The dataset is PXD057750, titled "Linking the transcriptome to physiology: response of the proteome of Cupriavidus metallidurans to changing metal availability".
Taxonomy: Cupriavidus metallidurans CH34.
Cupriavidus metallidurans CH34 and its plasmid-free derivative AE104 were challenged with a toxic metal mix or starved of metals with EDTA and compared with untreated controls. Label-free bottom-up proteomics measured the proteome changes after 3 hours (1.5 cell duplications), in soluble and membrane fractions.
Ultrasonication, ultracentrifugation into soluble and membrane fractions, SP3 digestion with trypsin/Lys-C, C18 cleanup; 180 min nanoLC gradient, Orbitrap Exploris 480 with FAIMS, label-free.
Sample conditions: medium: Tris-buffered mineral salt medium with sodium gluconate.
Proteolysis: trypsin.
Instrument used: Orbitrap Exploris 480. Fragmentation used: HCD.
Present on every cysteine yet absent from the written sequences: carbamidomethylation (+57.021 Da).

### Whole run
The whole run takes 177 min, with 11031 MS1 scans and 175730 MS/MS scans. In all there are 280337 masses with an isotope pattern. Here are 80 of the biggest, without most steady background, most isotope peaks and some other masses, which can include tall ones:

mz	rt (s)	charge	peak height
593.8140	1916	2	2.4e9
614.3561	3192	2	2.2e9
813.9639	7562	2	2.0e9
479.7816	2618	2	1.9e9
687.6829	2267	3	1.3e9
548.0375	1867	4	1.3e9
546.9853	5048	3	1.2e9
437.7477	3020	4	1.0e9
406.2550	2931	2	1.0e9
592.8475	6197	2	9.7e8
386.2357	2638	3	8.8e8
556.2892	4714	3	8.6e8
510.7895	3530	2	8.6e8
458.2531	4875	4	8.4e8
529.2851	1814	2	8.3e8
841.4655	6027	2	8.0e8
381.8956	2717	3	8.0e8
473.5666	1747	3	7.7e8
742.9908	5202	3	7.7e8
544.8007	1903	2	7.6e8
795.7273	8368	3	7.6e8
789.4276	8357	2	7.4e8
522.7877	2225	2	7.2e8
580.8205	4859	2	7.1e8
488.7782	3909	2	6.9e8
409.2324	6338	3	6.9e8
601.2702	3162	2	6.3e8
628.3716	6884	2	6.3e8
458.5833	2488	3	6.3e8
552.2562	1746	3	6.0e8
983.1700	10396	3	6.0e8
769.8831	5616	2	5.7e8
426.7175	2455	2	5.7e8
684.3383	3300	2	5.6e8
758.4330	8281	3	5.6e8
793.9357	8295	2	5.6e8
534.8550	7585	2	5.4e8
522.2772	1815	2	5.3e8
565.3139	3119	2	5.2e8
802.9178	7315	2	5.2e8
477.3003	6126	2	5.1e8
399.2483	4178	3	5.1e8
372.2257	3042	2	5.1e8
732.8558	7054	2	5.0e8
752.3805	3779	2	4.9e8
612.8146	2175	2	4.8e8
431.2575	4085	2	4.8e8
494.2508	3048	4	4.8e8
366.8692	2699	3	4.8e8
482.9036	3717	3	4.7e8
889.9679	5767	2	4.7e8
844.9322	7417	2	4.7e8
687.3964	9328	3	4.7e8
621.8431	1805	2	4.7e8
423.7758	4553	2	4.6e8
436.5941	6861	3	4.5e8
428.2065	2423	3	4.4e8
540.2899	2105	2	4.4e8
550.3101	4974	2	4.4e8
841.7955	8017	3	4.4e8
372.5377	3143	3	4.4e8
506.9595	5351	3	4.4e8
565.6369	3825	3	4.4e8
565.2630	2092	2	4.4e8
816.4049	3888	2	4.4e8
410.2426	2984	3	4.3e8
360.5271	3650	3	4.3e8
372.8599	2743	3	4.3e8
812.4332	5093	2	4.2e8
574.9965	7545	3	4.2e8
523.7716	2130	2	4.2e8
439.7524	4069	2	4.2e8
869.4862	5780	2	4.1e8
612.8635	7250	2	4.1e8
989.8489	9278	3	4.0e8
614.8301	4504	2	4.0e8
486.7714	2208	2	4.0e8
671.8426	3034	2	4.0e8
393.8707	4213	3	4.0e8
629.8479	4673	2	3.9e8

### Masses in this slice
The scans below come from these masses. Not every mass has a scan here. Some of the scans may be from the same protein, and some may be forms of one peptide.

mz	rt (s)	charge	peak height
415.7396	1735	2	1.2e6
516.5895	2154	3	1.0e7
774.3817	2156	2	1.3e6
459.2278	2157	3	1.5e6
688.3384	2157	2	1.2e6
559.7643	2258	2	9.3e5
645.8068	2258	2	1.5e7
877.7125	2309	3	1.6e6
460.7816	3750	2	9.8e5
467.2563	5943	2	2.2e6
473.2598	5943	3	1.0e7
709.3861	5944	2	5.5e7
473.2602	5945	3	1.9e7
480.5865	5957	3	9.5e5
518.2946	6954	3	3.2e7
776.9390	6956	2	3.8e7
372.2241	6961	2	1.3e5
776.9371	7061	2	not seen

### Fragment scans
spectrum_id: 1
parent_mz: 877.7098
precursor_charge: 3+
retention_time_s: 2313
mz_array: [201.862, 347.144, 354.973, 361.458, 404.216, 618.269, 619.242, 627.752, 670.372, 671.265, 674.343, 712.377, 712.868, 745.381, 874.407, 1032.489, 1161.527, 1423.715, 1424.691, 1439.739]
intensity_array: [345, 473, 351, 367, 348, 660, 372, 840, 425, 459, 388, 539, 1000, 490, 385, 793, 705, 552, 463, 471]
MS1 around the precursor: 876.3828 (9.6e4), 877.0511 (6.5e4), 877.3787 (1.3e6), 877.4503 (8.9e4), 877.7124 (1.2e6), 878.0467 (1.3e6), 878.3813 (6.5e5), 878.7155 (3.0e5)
Candidate sequences:
1. RDDVESHGDGADSQESAEAAAEEVR isolated at M+1, probability 85%
Matched peaks: 674.343 -> y6; 745.381 -> y7; 1032.489 -> y10; 1161.527 -> y11; 627.752 -> b12^2; 671.265 -> b13^2; 619.242 -> b12-17^2

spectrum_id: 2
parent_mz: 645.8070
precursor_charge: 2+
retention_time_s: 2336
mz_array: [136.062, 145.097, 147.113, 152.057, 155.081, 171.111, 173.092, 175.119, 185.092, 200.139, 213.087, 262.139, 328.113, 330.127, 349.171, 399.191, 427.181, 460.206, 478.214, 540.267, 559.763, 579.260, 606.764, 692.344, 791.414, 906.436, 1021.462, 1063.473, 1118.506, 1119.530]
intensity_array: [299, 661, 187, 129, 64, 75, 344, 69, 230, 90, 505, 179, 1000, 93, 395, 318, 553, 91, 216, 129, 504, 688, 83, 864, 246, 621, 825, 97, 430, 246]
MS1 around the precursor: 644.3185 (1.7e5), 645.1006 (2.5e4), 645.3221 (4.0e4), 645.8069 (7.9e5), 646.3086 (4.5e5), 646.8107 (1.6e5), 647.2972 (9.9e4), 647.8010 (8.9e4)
Candidate sequences:
1. ATPDDVITESDK, probability 99%
Matched peaks: 147.113 -> y1; 262.139 -> y2; 349.171 -> y3; 478.214 -> y4; 579.260 -> y5; 692.344 -> y6; 791.414 -> y7; 906.436 -> y8; 1021.462 -> y9; 1118.506 -> y10; 559.763 -> y10^2; 173.092 -> b2; 460.206 -> y4-18; 155.081 -> b2-18; 145.097 -> a2; 185.092 -> int(PD-28); 213.087 -> int(PD); 328.113 -> int(PDD); 330.127 -> int(DDV); 427.181 -> int(PDDV); 540.267 -> int(PDDVI)

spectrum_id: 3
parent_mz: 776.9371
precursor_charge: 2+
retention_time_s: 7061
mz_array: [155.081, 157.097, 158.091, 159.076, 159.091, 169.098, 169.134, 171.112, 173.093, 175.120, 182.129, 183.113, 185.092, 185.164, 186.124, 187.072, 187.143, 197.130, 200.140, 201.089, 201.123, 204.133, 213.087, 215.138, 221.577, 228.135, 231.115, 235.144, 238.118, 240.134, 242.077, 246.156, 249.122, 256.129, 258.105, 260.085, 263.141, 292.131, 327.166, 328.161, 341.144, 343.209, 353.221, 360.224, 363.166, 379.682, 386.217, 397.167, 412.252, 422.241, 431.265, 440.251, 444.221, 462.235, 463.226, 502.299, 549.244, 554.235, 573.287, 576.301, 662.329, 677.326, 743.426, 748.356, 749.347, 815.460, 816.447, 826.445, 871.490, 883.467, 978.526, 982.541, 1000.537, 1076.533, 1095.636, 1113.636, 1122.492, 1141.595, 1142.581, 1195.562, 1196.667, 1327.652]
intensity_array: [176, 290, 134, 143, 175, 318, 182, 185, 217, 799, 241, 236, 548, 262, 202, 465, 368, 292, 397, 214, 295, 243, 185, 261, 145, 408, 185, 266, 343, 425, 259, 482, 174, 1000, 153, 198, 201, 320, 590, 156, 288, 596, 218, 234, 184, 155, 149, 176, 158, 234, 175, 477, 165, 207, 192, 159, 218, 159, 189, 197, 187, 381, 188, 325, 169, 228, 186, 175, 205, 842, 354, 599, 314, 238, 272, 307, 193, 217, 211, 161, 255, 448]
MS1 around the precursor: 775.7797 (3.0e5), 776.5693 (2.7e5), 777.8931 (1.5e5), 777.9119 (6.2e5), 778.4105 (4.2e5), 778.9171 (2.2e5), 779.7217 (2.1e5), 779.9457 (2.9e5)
Candidate sequences:
1. SPAALLEQLQAAGVGK, probability 99%
Matched peaks: 204.133 -> y2; 360.224 -> y4; 431.265 -> y5; 502.299 -> y6; 1000.537 -> y10; 1113.636 -> y11; 185.092 -> b2; 256.129 -> b3; 327.166 -> b4; 440.251 -> b5; 186.124 -> y2-18; 982.541 -> y10-18; 238.118 -> b3-18; 422.241 -> b5-18; 157.097 -> a2; 228.135 -> a3; 240.134 -> int(PAA); 328.161 -> int(QAAG); 353.221 -> int(PAAL)

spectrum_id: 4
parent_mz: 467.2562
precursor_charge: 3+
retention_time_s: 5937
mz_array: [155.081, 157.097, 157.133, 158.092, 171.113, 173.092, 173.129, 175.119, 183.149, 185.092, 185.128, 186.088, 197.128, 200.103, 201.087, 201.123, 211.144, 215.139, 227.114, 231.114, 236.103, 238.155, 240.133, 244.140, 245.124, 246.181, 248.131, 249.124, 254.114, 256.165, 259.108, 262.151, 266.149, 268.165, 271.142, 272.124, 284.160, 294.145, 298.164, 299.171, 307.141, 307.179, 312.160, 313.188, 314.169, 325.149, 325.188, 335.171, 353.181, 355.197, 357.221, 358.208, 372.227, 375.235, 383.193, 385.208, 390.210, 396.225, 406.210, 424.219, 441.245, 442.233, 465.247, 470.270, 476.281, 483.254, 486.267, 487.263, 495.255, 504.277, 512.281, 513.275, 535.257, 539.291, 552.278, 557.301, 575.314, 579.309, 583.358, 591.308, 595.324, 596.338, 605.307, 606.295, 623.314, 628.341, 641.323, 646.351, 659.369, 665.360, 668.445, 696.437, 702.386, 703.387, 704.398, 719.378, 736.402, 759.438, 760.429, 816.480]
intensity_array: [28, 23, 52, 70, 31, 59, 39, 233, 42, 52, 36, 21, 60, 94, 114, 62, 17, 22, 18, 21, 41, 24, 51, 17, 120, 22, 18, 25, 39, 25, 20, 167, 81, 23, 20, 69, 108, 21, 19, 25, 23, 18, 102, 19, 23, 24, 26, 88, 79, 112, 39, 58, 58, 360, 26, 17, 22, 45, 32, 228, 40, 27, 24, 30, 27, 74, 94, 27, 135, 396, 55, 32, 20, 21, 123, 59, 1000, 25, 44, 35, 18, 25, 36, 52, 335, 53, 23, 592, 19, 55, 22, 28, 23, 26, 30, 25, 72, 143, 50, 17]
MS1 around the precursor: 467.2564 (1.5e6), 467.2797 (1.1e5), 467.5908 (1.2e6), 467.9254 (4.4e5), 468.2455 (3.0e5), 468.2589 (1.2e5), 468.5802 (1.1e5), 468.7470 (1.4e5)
Candidate sequences:
1. AST[Dehydrated]TVAQLAAELSR, probability 30%
2. ASTT[Dehydrated]VAQLAAELSR, probability 30%
3. AS[Dehydrated]TTVAQLAAELSR, probability 25%
Positional isomers that this scan does not fully resolve.
Matched peaks (first sequence): 175.119 -> y1; 262.151 -> y2; 375.235 -> y3; 504.277 -> y4; 575.314 -> y5; 646.351 -> y6; 759.438 -> y7; 442.233 -> b5; 641.323 -> b7; 158.092 -> y1-17; 244.140 -> y2-18; 245.124 -> y2-17; 357.221 -> y3-18; 358.208 -> y3-17; 486.267 -> y4-18; 557.301 -> y5-18; 628.341 -> y6-18; 325.149 -> b4-18; 424.219 -> b5-18; 495.255 -> b6-18; 623.314 -> b7-18; 736.402 -> b8-18; 157.097 -> int(T[Dehydrated]T-28); 157.133 -> int(LA-28); 171.113 -> int(VA); 173.092 -> int(AE-28); 173.129 -> int(TV-28); 185.092 -> int(T[Dehydrated]T); 185.128 -> int(LA); 200.103 -> int(AQ); 201.087 -> int(AE); 201.123 -> int(TV); 254.114 -> int(ST[Dehydrated]T-18); 256.165 -> int(LAA); 266.149 -> int(T[Dehydrated]TV-18); 272.124 -> int(ST[Dehydrated]T); 284.160 -> int(T[Dehydrated]TV); 299.171 -> int(VAQ); 313.188 -> int(AQL); 314.169 -> int(AEL); 355.197 -> int(T[Dehydrated]TVA); 385.208 -> int(LAAE)

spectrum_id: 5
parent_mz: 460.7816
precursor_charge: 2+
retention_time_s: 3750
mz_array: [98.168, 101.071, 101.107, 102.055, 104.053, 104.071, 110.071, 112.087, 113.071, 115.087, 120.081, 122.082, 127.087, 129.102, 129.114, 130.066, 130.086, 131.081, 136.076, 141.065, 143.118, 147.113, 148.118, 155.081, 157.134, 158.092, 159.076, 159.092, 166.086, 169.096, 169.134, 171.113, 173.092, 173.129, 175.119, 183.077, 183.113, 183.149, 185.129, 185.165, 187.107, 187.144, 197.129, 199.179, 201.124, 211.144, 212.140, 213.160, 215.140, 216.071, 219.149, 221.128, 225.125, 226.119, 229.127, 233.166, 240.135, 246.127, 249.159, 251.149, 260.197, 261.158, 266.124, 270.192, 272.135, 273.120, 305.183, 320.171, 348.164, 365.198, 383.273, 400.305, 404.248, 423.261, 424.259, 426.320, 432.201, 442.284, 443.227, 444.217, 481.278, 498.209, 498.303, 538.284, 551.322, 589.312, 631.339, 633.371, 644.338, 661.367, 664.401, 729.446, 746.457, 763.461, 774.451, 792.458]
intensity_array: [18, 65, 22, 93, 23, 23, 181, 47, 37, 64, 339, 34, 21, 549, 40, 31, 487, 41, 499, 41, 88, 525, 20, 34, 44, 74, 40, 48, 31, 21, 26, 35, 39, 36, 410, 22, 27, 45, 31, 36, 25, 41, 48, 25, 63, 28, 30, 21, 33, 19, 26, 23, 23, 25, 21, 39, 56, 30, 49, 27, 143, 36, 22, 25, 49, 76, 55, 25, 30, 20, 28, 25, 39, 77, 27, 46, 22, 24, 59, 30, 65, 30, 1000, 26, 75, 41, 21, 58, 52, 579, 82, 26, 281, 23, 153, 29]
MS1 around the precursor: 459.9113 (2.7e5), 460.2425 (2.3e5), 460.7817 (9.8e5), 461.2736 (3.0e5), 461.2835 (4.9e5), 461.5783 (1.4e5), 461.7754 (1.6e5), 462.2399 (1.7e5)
Candidate sequences:
1. RLLDYLK, probability 95%
Matched peaks: 147.113 -> y1; 260.197 -> y2; 423.261 -> y3; 538.284 -> y4; 270.192 -> b2; 383.273 -> b3; 498.303 -> b4; 661.367 -> b5; 774.451 -> b6; 129.102 -> y1-18; 130.086 -> y1-17; 481.278 -> b4-17; 644.338 -> b5-17; 129.114 -> a1; 633.371 -> a5; 746.457 -> a6; 101.107 -> imm(K); 112.087 -> imm(R-17); 136.076 -> imm(Y); 148.118 -> y1 isotope

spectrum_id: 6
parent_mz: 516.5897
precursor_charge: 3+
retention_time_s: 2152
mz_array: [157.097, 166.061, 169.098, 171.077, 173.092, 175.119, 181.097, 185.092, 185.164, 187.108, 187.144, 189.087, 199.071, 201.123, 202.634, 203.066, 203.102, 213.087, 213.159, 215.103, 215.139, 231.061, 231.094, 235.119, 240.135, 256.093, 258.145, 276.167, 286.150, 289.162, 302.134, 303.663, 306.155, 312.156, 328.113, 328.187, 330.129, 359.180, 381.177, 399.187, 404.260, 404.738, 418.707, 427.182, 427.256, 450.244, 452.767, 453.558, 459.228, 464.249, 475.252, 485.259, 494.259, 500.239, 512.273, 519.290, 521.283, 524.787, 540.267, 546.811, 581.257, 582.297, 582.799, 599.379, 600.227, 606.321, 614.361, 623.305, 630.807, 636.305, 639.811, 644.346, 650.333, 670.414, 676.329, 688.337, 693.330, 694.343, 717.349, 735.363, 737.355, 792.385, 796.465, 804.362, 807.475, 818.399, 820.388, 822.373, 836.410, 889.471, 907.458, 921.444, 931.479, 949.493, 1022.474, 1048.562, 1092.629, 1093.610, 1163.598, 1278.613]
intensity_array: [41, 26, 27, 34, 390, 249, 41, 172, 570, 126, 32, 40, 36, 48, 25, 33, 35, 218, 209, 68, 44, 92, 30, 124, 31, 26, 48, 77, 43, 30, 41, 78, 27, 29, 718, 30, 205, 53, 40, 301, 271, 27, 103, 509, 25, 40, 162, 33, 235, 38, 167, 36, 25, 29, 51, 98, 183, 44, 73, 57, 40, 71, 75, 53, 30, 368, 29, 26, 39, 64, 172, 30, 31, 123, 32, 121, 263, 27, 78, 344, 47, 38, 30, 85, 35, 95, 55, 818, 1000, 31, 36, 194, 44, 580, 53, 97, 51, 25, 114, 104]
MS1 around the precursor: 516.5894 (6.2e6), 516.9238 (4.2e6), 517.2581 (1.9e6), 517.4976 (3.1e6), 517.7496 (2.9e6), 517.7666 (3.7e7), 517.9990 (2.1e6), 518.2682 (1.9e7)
Relative to scan 2, this peptide measures about 257.15 Da heavier. Shared peaks include that scan's b2. Moved by the same mass: scan 2's y1 to 404.260 (y3 here), y2 to 519.290 (y4 here), y3 to 606.321 (y5 here), y4 to 735.363 (y6 here), y5 to 836.410 (y7 here).
Candidate sequences:
1. ATPDDVITESDKTR, probability 99%
Matched peaks: 175.119 -> y1; 276.167 -> y2; 404.260 -> y3; 202.634 -> y3^2; 519.290 -> y4; 606.321 -> y5; 303.663 -> y5^2; 735.363 -> y6; 836.410 -> y7; 418.707 -> y7^2; 949.493 -> y8; 475.252 -> y8^2; 1048.562 -> y9; 524.787 -> y9^2; 1163.598 -> y10; 582.297 -> y10^2; 1278.613 -> y11; 639.811 -> y11^2; 688.337 -> y12^2; 459.228 -> y12^3; 173.092 -> b2; 717.349 -> y6-18; 359.180 -> y6-18^2; 818.399 -> y7-18; 931.479 -> y8-18; 630.807 -> y11-18^2; 581.257 -> b6-18; 694.343 -> b7-18; 328.113 -> int(PDD); 328.187 -> int(DVI); 330.129 -> int(DDV); 427.182 -> int(PDDV); 540.267 -> int(PDDVI); 582.799 -> y10^2 isotope
Probable co-eluting peptide: GAPHAPLLEK (2+), giving 599.379 -> y5; 644.346 -> b7; 670.414 -> y6; 807.475 -> y7

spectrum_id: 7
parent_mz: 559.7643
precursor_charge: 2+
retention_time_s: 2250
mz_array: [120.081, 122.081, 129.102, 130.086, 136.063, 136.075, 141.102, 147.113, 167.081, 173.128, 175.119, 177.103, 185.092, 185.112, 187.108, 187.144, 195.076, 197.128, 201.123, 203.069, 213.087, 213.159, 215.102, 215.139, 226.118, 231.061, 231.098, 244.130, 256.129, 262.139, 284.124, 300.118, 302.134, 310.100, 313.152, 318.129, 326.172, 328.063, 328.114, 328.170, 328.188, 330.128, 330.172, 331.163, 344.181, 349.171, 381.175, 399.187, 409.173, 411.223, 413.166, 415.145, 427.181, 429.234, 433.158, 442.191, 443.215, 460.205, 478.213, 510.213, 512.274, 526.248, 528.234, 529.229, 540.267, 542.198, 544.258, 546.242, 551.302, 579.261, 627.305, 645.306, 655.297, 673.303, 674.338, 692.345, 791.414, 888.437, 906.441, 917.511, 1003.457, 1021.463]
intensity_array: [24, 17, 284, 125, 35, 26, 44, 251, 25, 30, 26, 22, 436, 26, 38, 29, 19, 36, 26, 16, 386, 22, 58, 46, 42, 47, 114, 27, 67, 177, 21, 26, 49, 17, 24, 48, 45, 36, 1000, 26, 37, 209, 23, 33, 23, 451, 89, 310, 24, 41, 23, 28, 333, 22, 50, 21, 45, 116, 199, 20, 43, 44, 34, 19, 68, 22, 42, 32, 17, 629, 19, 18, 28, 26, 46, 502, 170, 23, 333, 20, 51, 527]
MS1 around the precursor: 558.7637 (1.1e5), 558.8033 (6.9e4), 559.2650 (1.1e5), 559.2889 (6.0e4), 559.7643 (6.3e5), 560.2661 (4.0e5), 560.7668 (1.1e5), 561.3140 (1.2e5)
Against scan 2, the neutral mass is about 172.09 Da lighter. The two peak together, so the shorter may have broken off the longer in the ion source. The peaks in common include that scan's y2, y3, y4, y5, y6, y7, y8 and y9.
Candidate sequences:
1. PDDVITESDK, probability 99%
Matched peaks: 147.113 -> y1; 262.139 -> y2; 349.171 -> y3; 478.213 -> y4; 579.261 -> y5; 692.345 -> y6; 791.414 -> y7; 906.441 -> y8; 1021.463 -> y9; 213.087 -> b2; 328.114 -> b3; 427.181 -> b4; 540.267 -> b5; 129.102 -> y1-18; 130.086 -> y1-17; 244.130 -> y2-18; 331.163 -> y3-18; 460.205 -> y4-18; 674.338 -> y6-18; 888.437 -> y8-18; 1003.457 -> y9-18; 195.076 -> b2-18; 310.100 -> b3-18; 409.173 -> b4-18; 185.092 -> a2; 300.118 -> a3; 399.187 -> a4; 512.274 -> a5; 187.108 -> int(DV-28); 187.144 -> int(IT-28); 197.128 -> int(IT-18); 213.159 -> int(VI); 215.102 -> int(DV); 215.139 -> int(IT); 231.061 -> int(DD); 231.098 -> int(TE); 318.129 -> int(TES); 326.172 -> int(ITE-18); 328.188 -> int(DVI); 330.128 -> int(DDV); 344.181 -> int(ITE); 429.234 -> int(DVIT); 433.158 -> int(TESD); 443.215 -> int(DDVI)

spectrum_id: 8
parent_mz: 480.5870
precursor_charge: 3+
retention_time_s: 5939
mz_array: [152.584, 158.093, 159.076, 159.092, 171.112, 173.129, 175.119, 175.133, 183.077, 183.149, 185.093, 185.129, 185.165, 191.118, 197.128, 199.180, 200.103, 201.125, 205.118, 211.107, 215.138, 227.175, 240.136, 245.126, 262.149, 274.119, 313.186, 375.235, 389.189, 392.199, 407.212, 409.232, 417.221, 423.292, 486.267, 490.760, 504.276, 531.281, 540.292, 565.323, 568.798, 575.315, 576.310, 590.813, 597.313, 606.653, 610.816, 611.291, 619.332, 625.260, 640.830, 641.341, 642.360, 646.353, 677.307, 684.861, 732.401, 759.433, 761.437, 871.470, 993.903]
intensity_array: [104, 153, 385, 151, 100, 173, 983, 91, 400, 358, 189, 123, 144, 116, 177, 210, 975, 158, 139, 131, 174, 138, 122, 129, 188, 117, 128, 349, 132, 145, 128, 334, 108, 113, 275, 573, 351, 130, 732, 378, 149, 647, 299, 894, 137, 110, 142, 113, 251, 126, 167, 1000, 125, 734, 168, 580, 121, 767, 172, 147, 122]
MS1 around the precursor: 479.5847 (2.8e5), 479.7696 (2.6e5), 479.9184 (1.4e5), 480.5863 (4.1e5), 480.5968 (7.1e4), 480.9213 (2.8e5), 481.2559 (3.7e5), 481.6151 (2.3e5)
Candidate sequences: unassigned

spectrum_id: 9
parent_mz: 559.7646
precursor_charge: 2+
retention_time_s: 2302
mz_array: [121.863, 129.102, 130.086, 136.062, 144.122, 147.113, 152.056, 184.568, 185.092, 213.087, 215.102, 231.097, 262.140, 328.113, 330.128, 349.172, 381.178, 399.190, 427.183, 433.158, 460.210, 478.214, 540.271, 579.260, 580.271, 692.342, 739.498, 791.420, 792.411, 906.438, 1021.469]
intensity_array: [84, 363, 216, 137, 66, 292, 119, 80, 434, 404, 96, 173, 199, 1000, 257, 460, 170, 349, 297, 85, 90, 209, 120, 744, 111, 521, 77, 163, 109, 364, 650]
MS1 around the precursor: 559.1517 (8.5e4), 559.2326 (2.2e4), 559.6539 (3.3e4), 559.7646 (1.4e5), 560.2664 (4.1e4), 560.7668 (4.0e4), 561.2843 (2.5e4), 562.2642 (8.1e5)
Same precursor as scan 7. The peaks in common include that scan's y2, y3, y4, y5, y6, y7, y8 and y9.
Candidate sequences:
1. PDDVITESDK, probability 99%
Matched peaks: 147.113 -> y1; 262.140 -> y2; 349.172 -> y3; 478.214 -> y4; 579.260 -> y5; 692.342 -> y6; 791.420 -> y7; 906.438 -> y8; 1021.469 -> y9; 213.087 -> b2; 328.113 -> b3; 427.183 -> b4; 540.271 -> b5; 129.102 -> y1-18; 130.086 -> y1-17; 460.210 -> y4-18; 185.092 -> a2; 399.190 -> a4; 215.102 -> int(DV); 231.097 -> int(TE); 330.128 -> int(DDV); 433.158 -> int(TESD)

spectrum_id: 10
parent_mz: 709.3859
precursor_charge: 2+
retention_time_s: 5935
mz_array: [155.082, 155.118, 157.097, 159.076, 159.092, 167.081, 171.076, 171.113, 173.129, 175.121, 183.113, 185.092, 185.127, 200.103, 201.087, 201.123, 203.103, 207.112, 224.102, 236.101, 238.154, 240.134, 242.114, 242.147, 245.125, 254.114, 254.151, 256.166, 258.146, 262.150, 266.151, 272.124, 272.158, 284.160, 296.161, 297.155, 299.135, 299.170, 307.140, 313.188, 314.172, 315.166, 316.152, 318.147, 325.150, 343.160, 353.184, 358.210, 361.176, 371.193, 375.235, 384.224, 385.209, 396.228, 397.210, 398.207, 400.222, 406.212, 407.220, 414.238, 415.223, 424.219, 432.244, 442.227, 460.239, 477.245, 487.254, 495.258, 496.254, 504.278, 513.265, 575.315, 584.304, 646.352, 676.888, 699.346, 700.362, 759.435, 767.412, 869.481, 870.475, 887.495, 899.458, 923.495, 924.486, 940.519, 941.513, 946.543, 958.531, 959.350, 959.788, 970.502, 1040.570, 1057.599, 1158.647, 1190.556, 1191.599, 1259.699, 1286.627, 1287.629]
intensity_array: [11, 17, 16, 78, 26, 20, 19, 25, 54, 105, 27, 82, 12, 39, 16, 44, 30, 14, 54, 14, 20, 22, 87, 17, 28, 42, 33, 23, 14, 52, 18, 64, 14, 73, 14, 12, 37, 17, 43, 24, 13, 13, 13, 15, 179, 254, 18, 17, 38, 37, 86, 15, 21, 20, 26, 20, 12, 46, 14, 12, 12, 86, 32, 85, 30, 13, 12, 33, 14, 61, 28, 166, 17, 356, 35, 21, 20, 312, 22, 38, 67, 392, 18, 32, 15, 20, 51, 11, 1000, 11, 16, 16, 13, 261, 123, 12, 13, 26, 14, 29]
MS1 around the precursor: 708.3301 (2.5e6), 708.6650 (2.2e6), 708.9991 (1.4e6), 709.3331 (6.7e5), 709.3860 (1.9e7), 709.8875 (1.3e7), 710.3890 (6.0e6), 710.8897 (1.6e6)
Candidate sequences:
1. ASTTVAQLAAELSR, probability 99%
Matched peaks: 175.121 -> y1; 262.150 -> y2; 375.235 -> y3; 504.278 -> y4; 575.315 -> y5; 646.352 -> y6; 759.435 -> y7; 887.495 -> y8; 958.531 -> y9; 1057.599 -> y10; 1158.647 -> y11; 1259.699 -> y12; 159.076 -> b2; 361.176 -> b4; 460.239 -> b5; 245.125 -> y2-17; 358.210 -> y3-17; 487.254 -> y4-17; 869.481 -> y8-18; 870.475 -> y8-17; 940.519 -> y9-18; 941.513 -> y9-17; 1040.570 -> y10-17; 242.114 -> b3-18; 343.160 -> b4-18; 442.227 -> b5-18; 513.265 -> b6-18; 432.244 -> a5; 171.113 -> int(VA); 173.129 -> int(TV-28); 183.113 -> int(TV-18); 185.092 -> int(TT-18); 185.127 -> int(LA); 200.103 -> int(AQ); 201.087 -> int(AE); 201.123 -> int(TV); 203.103 -> int(TT); 254.114 -> int(AAE-18); 256.166 -> int(LAA); 272.124 -> int(AAE); 296.161 -> int(AEL-18); 299.170 -> int(VAQ); 313.188 -> int(AQL); 314.172 -> int(AEL); 384.224 -> int(AQLA); 385.209 -> int(LAAE); 400.222 -> int(TVAQ)

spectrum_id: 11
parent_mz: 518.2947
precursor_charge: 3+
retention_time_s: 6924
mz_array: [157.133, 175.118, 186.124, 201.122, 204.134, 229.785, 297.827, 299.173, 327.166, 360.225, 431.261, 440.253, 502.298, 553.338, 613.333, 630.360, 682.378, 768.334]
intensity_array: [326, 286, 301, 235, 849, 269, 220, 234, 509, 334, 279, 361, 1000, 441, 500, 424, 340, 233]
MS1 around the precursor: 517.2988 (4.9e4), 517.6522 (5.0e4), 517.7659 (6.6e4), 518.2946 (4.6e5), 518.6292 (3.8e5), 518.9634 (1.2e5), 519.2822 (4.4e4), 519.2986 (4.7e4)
Same neutral mass as scan 3, at another charge, but 2 min earlier. Recurring here: that scan's b4, b5, y2, y4, y5 and y6.
Candidate sequences:
1. SPAALLEQLQAAGVGK, probability 99%
Matched peaks: 204.134 -> y2; 360.225 -> y4; 431.261 -> y5; 502.298 -> y6; 630.360 -> y7; 327.166 -> b4; 440.253 -> b5; 553.338 -> b6; 682.378 -> b7; 186.124 -> y2-18; 613.333 -> y7-17; 299.173 -> a4

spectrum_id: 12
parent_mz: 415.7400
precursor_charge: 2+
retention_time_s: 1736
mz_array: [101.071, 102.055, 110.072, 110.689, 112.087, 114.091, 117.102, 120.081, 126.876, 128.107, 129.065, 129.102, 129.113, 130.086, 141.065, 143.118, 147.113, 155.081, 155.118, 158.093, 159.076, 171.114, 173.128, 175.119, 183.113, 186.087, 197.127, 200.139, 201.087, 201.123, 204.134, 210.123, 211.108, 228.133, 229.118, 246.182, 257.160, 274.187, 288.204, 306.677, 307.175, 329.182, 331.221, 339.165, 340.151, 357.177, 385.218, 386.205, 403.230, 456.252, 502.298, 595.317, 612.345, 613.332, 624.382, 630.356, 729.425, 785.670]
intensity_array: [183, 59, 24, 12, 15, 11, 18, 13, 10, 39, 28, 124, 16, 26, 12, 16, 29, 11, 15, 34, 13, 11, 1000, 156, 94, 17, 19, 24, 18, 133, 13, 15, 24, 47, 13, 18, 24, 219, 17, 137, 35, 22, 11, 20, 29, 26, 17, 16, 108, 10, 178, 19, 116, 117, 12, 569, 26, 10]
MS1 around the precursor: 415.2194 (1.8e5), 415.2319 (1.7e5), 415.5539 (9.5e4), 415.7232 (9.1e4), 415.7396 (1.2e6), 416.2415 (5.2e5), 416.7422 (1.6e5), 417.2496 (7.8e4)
Candidate sequences:
1. TVQVEVR, probability 99%
Matched peaks: 175.119 -> y1; 274.187 -> y2; 403.230 -> y3; 502.298 -> y4; 630.356 -> y5; 729.425 -> y6; 201.123 -> b2; 329.182 -> b3; 158.093 -> y1-17; 257.160 -> y2-17; 385.218 -> y3-18; 386.205 -> y3-17; 612.345 -> y5-18; 613.332 -> y5-17; 306.677 -> y5-18^2; 183.113 -> b2-18; 173.128 -> a2; 200.139 -> int(VQ-28); 211.108 -> int(VE-18); 228.133 -> int(VQ); 229.118 -> int(VE); 339.165 -> int(QVE-18); 357.177 -> int(QVE); 101.071 -> imm(Q); 102.055 -> imm(E); 112.087 -> imm(R-17); 129.113 -> imm(R)

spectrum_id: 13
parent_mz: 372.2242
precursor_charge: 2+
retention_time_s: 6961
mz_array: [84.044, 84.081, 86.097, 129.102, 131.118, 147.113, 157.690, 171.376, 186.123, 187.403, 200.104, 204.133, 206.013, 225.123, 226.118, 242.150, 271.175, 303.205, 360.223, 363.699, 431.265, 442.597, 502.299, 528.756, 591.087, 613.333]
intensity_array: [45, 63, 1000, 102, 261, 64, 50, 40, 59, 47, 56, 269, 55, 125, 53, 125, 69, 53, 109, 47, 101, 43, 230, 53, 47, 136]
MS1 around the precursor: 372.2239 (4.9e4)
Compared with scan 3, this peptide measures about 809.43 Da lighter. The peaks in common include that scan's y2, y4, y5 and y6.
Candidate sequences:
1. LQAAGVGK, probability 99%
Matched peaks: 147.113 -> y1; 204.133 -> y2; 303.205 -> y3; 360.223 -> y4; 431.265 -> y5; 502.299 -> y6; 242.150 -> b2; 129.102 -> y1-18; 186.123 -> y2-18; 613.333 -> y7-17; 225.123 -> b2-17; 200.104 -> int(QA); 84.044 -> imm(Q-17); 84.081 -> imm(K-17); 86.097 -> imm(L/I)

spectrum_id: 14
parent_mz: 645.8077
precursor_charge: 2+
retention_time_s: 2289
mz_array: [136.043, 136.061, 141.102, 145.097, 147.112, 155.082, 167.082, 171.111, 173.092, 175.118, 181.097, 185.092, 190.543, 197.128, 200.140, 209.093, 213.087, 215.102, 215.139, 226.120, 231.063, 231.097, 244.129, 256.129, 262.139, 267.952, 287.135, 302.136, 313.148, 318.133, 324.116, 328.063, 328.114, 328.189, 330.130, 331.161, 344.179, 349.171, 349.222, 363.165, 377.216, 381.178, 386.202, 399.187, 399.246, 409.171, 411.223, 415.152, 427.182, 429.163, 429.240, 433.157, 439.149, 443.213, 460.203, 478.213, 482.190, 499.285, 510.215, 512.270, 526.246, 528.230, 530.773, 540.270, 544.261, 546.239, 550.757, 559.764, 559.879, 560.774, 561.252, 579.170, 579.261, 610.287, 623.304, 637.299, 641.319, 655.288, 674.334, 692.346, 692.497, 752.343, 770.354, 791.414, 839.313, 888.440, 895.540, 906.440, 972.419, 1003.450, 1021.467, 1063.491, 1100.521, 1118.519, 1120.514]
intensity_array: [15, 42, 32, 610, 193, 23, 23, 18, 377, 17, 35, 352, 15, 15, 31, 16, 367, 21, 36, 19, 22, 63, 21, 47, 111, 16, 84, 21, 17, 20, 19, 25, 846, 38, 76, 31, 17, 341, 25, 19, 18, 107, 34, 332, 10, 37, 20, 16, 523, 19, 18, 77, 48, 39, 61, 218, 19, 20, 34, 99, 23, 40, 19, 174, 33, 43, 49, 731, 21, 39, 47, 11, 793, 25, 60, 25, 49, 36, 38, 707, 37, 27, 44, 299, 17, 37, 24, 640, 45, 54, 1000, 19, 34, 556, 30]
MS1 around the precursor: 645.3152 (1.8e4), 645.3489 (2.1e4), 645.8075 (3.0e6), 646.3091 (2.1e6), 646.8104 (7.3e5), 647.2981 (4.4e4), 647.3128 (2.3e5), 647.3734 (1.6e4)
Same precursor as scan 2. Recurring here: that scan's y4, y5, y6, y7, y8, y9, y10 and y10^2.
Candidate sequences:
1. ATPDDVITESDK, probability 99%
Matched peaks: 147.112 -> y1; 262.139 -> y2; 349.171 -> y3; 478.213 -> y4; 579.261 -> y5; 692.346 -> y6; 791.414 -> y7; 906.440 -> y8; 1021.467 -> y9; 1118.519 -> y10; 559.764 -> y10^2; 610.287 -> y11^2; 173.092 -> b2; 244.129 -> y2-18; 331.161 -> y3-18; 460.203 -> y4-18; 561.252 -> y5-18; 674.334 -> y6-18; 1003.450 -> y9-18; 550.757 -> y10-18^2; 155.082 -> b2-18; 482.190 -> b5-18; 145.097 -> a2; 185.092 -> int(PD-28); 197.128 -> int(IT-18); 213.087 -> int(PD); 215.102 -> int(DV); 215.139 -> int(IT); 231.063 -> int(DD); 231.097 -> int(TE); 328.114 -> int(PDD); 328.189 -> int(DVI); 330.130 -> int(DDV); 344.179 -> int(ITE); 427.182 -> int(PDDV); 429.163 -> int(TPDD); 433.157 -> int(TESD); 443.213 -> int(DDVI)

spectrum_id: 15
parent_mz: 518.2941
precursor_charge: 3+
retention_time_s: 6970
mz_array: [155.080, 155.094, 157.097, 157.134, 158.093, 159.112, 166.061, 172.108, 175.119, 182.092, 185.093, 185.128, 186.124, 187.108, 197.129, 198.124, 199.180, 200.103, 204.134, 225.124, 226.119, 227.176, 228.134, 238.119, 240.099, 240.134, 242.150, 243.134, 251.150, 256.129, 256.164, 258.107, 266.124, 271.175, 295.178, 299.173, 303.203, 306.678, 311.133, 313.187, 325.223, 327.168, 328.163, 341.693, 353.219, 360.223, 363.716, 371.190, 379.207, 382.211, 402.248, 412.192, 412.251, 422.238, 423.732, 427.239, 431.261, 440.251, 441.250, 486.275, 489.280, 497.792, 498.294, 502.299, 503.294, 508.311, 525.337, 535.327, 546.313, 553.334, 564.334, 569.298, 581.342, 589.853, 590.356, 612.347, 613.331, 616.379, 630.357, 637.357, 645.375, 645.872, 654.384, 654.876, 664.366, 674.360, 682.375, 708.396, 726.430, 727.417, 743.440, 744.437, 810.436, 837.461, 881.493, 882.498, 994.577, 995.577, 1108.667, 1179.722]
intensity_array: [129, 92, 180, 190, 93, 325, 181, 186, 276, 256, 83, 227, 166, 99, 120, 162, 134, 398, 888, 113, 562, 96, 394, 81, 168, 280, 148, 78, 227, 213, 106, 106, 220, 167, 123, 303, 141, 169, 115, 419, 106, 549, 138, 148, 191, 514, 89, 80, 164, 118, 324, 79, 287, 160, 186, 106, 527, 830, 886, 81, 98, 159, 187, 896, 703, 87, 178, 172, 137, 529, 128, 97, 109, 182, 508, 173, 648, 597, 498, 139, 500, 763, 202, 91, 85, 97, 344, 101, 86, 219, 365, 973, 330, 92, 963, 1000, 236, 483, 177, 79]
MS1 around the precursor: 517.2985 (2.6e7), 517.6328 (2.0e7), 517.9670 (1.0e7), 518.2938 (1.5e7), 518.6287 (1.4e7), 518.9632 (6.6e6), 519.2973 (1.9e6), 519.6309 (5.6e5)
Same neutral mass as scan 3, at another charge, but 2 min earlier. The peaks in common include that scan's b2, b3, b4, b5, y2, y4, y5 and y6.
Candidate sequences:
1. SPAALLEQLQAAGVGK, probability 99%
Matched peaks: 204.134 -> y2; 303.203 -> y3; 360.223 -> y4; 431.261 -> y5; 502.299 -> y6; 630.357 -> y7; 743.440 -> y8; 489.280 -> y15^3; 185.093 -> b2; 256.129 -> b3; 327.168 -> b4; 440.251 -> b5; 553.334 -> b6; 682.375 -> b7; 810.436 -> b8; 186.124 -> y2-18; 187.108 -> y2-17; 613.331 -> y7-17; 238.119 -> b3-18; 422.238 -> b5-18; 535.327 -> b6-18; 664.366 -> b7-18; 157.097 -> a2; 228.134 -> a3; 299.173 -> a4; 525.337 -> a6; 654.384 -> a7; 200.103 -> int(AAG); 240.134 -> int(PAA); 256.164 -> int(AAL); 313.187 -> int(LQA); 328.163 -> int(QAAG); 353.219 -> int(PAAL); 371.190 -> int(LEQ)
Probable co-eluting peptide: GSVQAIIHQLTGGIR (3+), giving 175.119 -> y1; 402.248 -> y4; 503.294 -> y5; 616.379 -> y6; 744.437 -> y7; 881.493 -> y8; 994.577 -> y9

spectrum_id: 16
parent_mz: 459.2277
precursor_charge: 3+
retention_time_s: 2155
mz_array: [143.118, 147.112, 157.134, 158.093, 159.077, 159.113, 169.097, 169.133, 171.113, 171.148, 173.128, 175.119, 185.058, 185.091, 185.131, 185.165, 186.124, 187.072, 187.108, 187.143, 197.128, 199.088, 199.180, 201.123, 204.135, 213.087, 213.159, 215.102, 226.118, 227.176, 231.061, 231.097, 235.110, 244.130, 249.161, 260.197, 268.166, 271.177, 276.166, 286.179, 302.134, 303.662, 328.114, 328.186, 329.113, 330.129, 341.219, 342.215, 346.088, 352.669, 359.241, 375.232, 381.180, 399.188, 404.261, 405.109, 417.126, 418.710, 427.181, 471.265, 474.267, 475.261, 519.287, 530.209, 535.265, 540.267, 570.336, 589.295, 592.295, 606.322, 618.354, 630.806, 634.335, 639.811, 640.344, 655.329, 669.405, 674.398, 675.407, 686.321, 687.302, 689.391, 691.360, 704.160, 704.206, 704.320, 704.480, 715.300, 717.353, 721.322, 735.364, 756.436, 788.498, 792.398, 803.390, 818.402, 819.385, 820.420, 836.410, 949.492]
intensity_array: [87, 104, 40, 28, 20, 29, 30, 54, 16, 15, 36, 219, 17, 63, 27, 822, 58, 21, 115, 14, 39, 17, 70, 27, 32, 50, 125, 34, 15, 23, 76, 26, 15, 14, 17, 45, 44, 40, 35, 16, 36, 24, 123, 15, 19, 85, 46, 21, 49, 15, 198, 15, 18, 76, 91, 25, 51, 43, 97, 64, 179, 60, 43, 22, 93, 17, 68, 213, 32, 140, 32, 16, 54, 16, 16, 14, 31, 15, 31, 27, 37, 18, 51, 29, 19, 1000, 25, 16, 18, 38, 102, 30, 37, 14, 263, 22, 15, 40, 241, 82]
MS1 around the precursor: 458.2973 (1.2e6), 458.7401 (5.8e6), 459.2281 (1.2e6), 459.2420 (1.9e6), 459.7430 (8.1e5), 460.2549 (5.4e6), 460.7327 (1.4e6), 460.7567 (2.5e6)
Against scan 6, the neutral mass is about 172.09 Da lighter. Shared peaks include scan 6's y4, y5, y5^2, y6, y7, y7^2, y8 and y11^2.
Candidate sequences:
1. PDDVITESDKTR, probability 99%
Matched peaks: 175.119 -> y1; 276.166 -> y2; 404.261 -> y3; 519.287 -> y4; 606.322 -> y5; 303.662 -> y5^2; 735.364 -> y6; 836.410 -> y7; 418.710 -> y7^2; 949.492 -> y8; 639.811 -> y11^2; 213.087 -> b2; 328.114 -> b3; 427.181 -> b4; 540.267 -> b5; 158.093 -> y1-17; 589.295 -> y5-17; 717.353 -> y6-18; 818.402 -> y7-18; 819.385 -> y7-17; 630.806 -> y11-18^2; 185.091 -> a2; 399.188 -> a4; 328.186 -> int(DVI); 330.129 -> int(DDV)

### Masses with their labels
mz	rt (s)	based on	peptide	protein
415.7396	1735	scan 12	TVQVEVR	infB
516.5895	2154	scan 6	ATPDDVITESDKTR	infB
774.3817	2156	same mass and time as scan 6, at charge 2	ATPDDVITESDKTR	infB
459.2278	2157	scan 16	PDDVITESDKTR	infB
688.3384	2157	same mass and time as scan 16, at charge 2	PDDVITESDKTR	infB
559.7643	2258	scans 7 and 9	PDDVITESDK	infB
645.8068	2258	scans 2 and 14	ATPDDVITESDK	infB
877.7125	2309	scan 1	RDDVESHGDGADSQESAEAAAEEVR isolated at M+1	infB
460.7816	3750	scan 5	RLLDYLK	infB (or a close relative)
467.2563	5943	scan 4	AST[Dehydrated]TVAQLAAELSR (site uncertain)	infB
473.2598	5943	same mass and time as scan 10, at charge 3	ASTTVAQLAAELSR	infB
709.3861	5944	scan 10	ASTTVAQLAAELSR	infB
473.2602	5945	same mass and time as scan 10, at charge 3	ASTTVAQLAAELSR	infB
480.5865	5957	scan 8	unassigned	-
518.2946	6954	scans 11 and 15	SPAALLEQLQAAGVGK	infB
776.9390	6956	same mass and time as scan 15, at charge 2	SPAALLEQLQAAGVGK	infB
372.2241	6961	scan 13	LQAAGVGK	infB
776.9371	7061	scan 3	SPAALLEQLQAAGVGK	infB

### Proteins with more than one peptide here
- Scans 1, 2, 3, 4, 5, 6, 7, 9, 10, 11, 12, 13, 14, 15 and 16: 10 peptides of Translation initiation factor IF-2 (infB, Q1LLR6). These scans cover residues 2-51, 86-92 and 100-124 of its 979 residues. 1 of the peptides could also come from a close relative.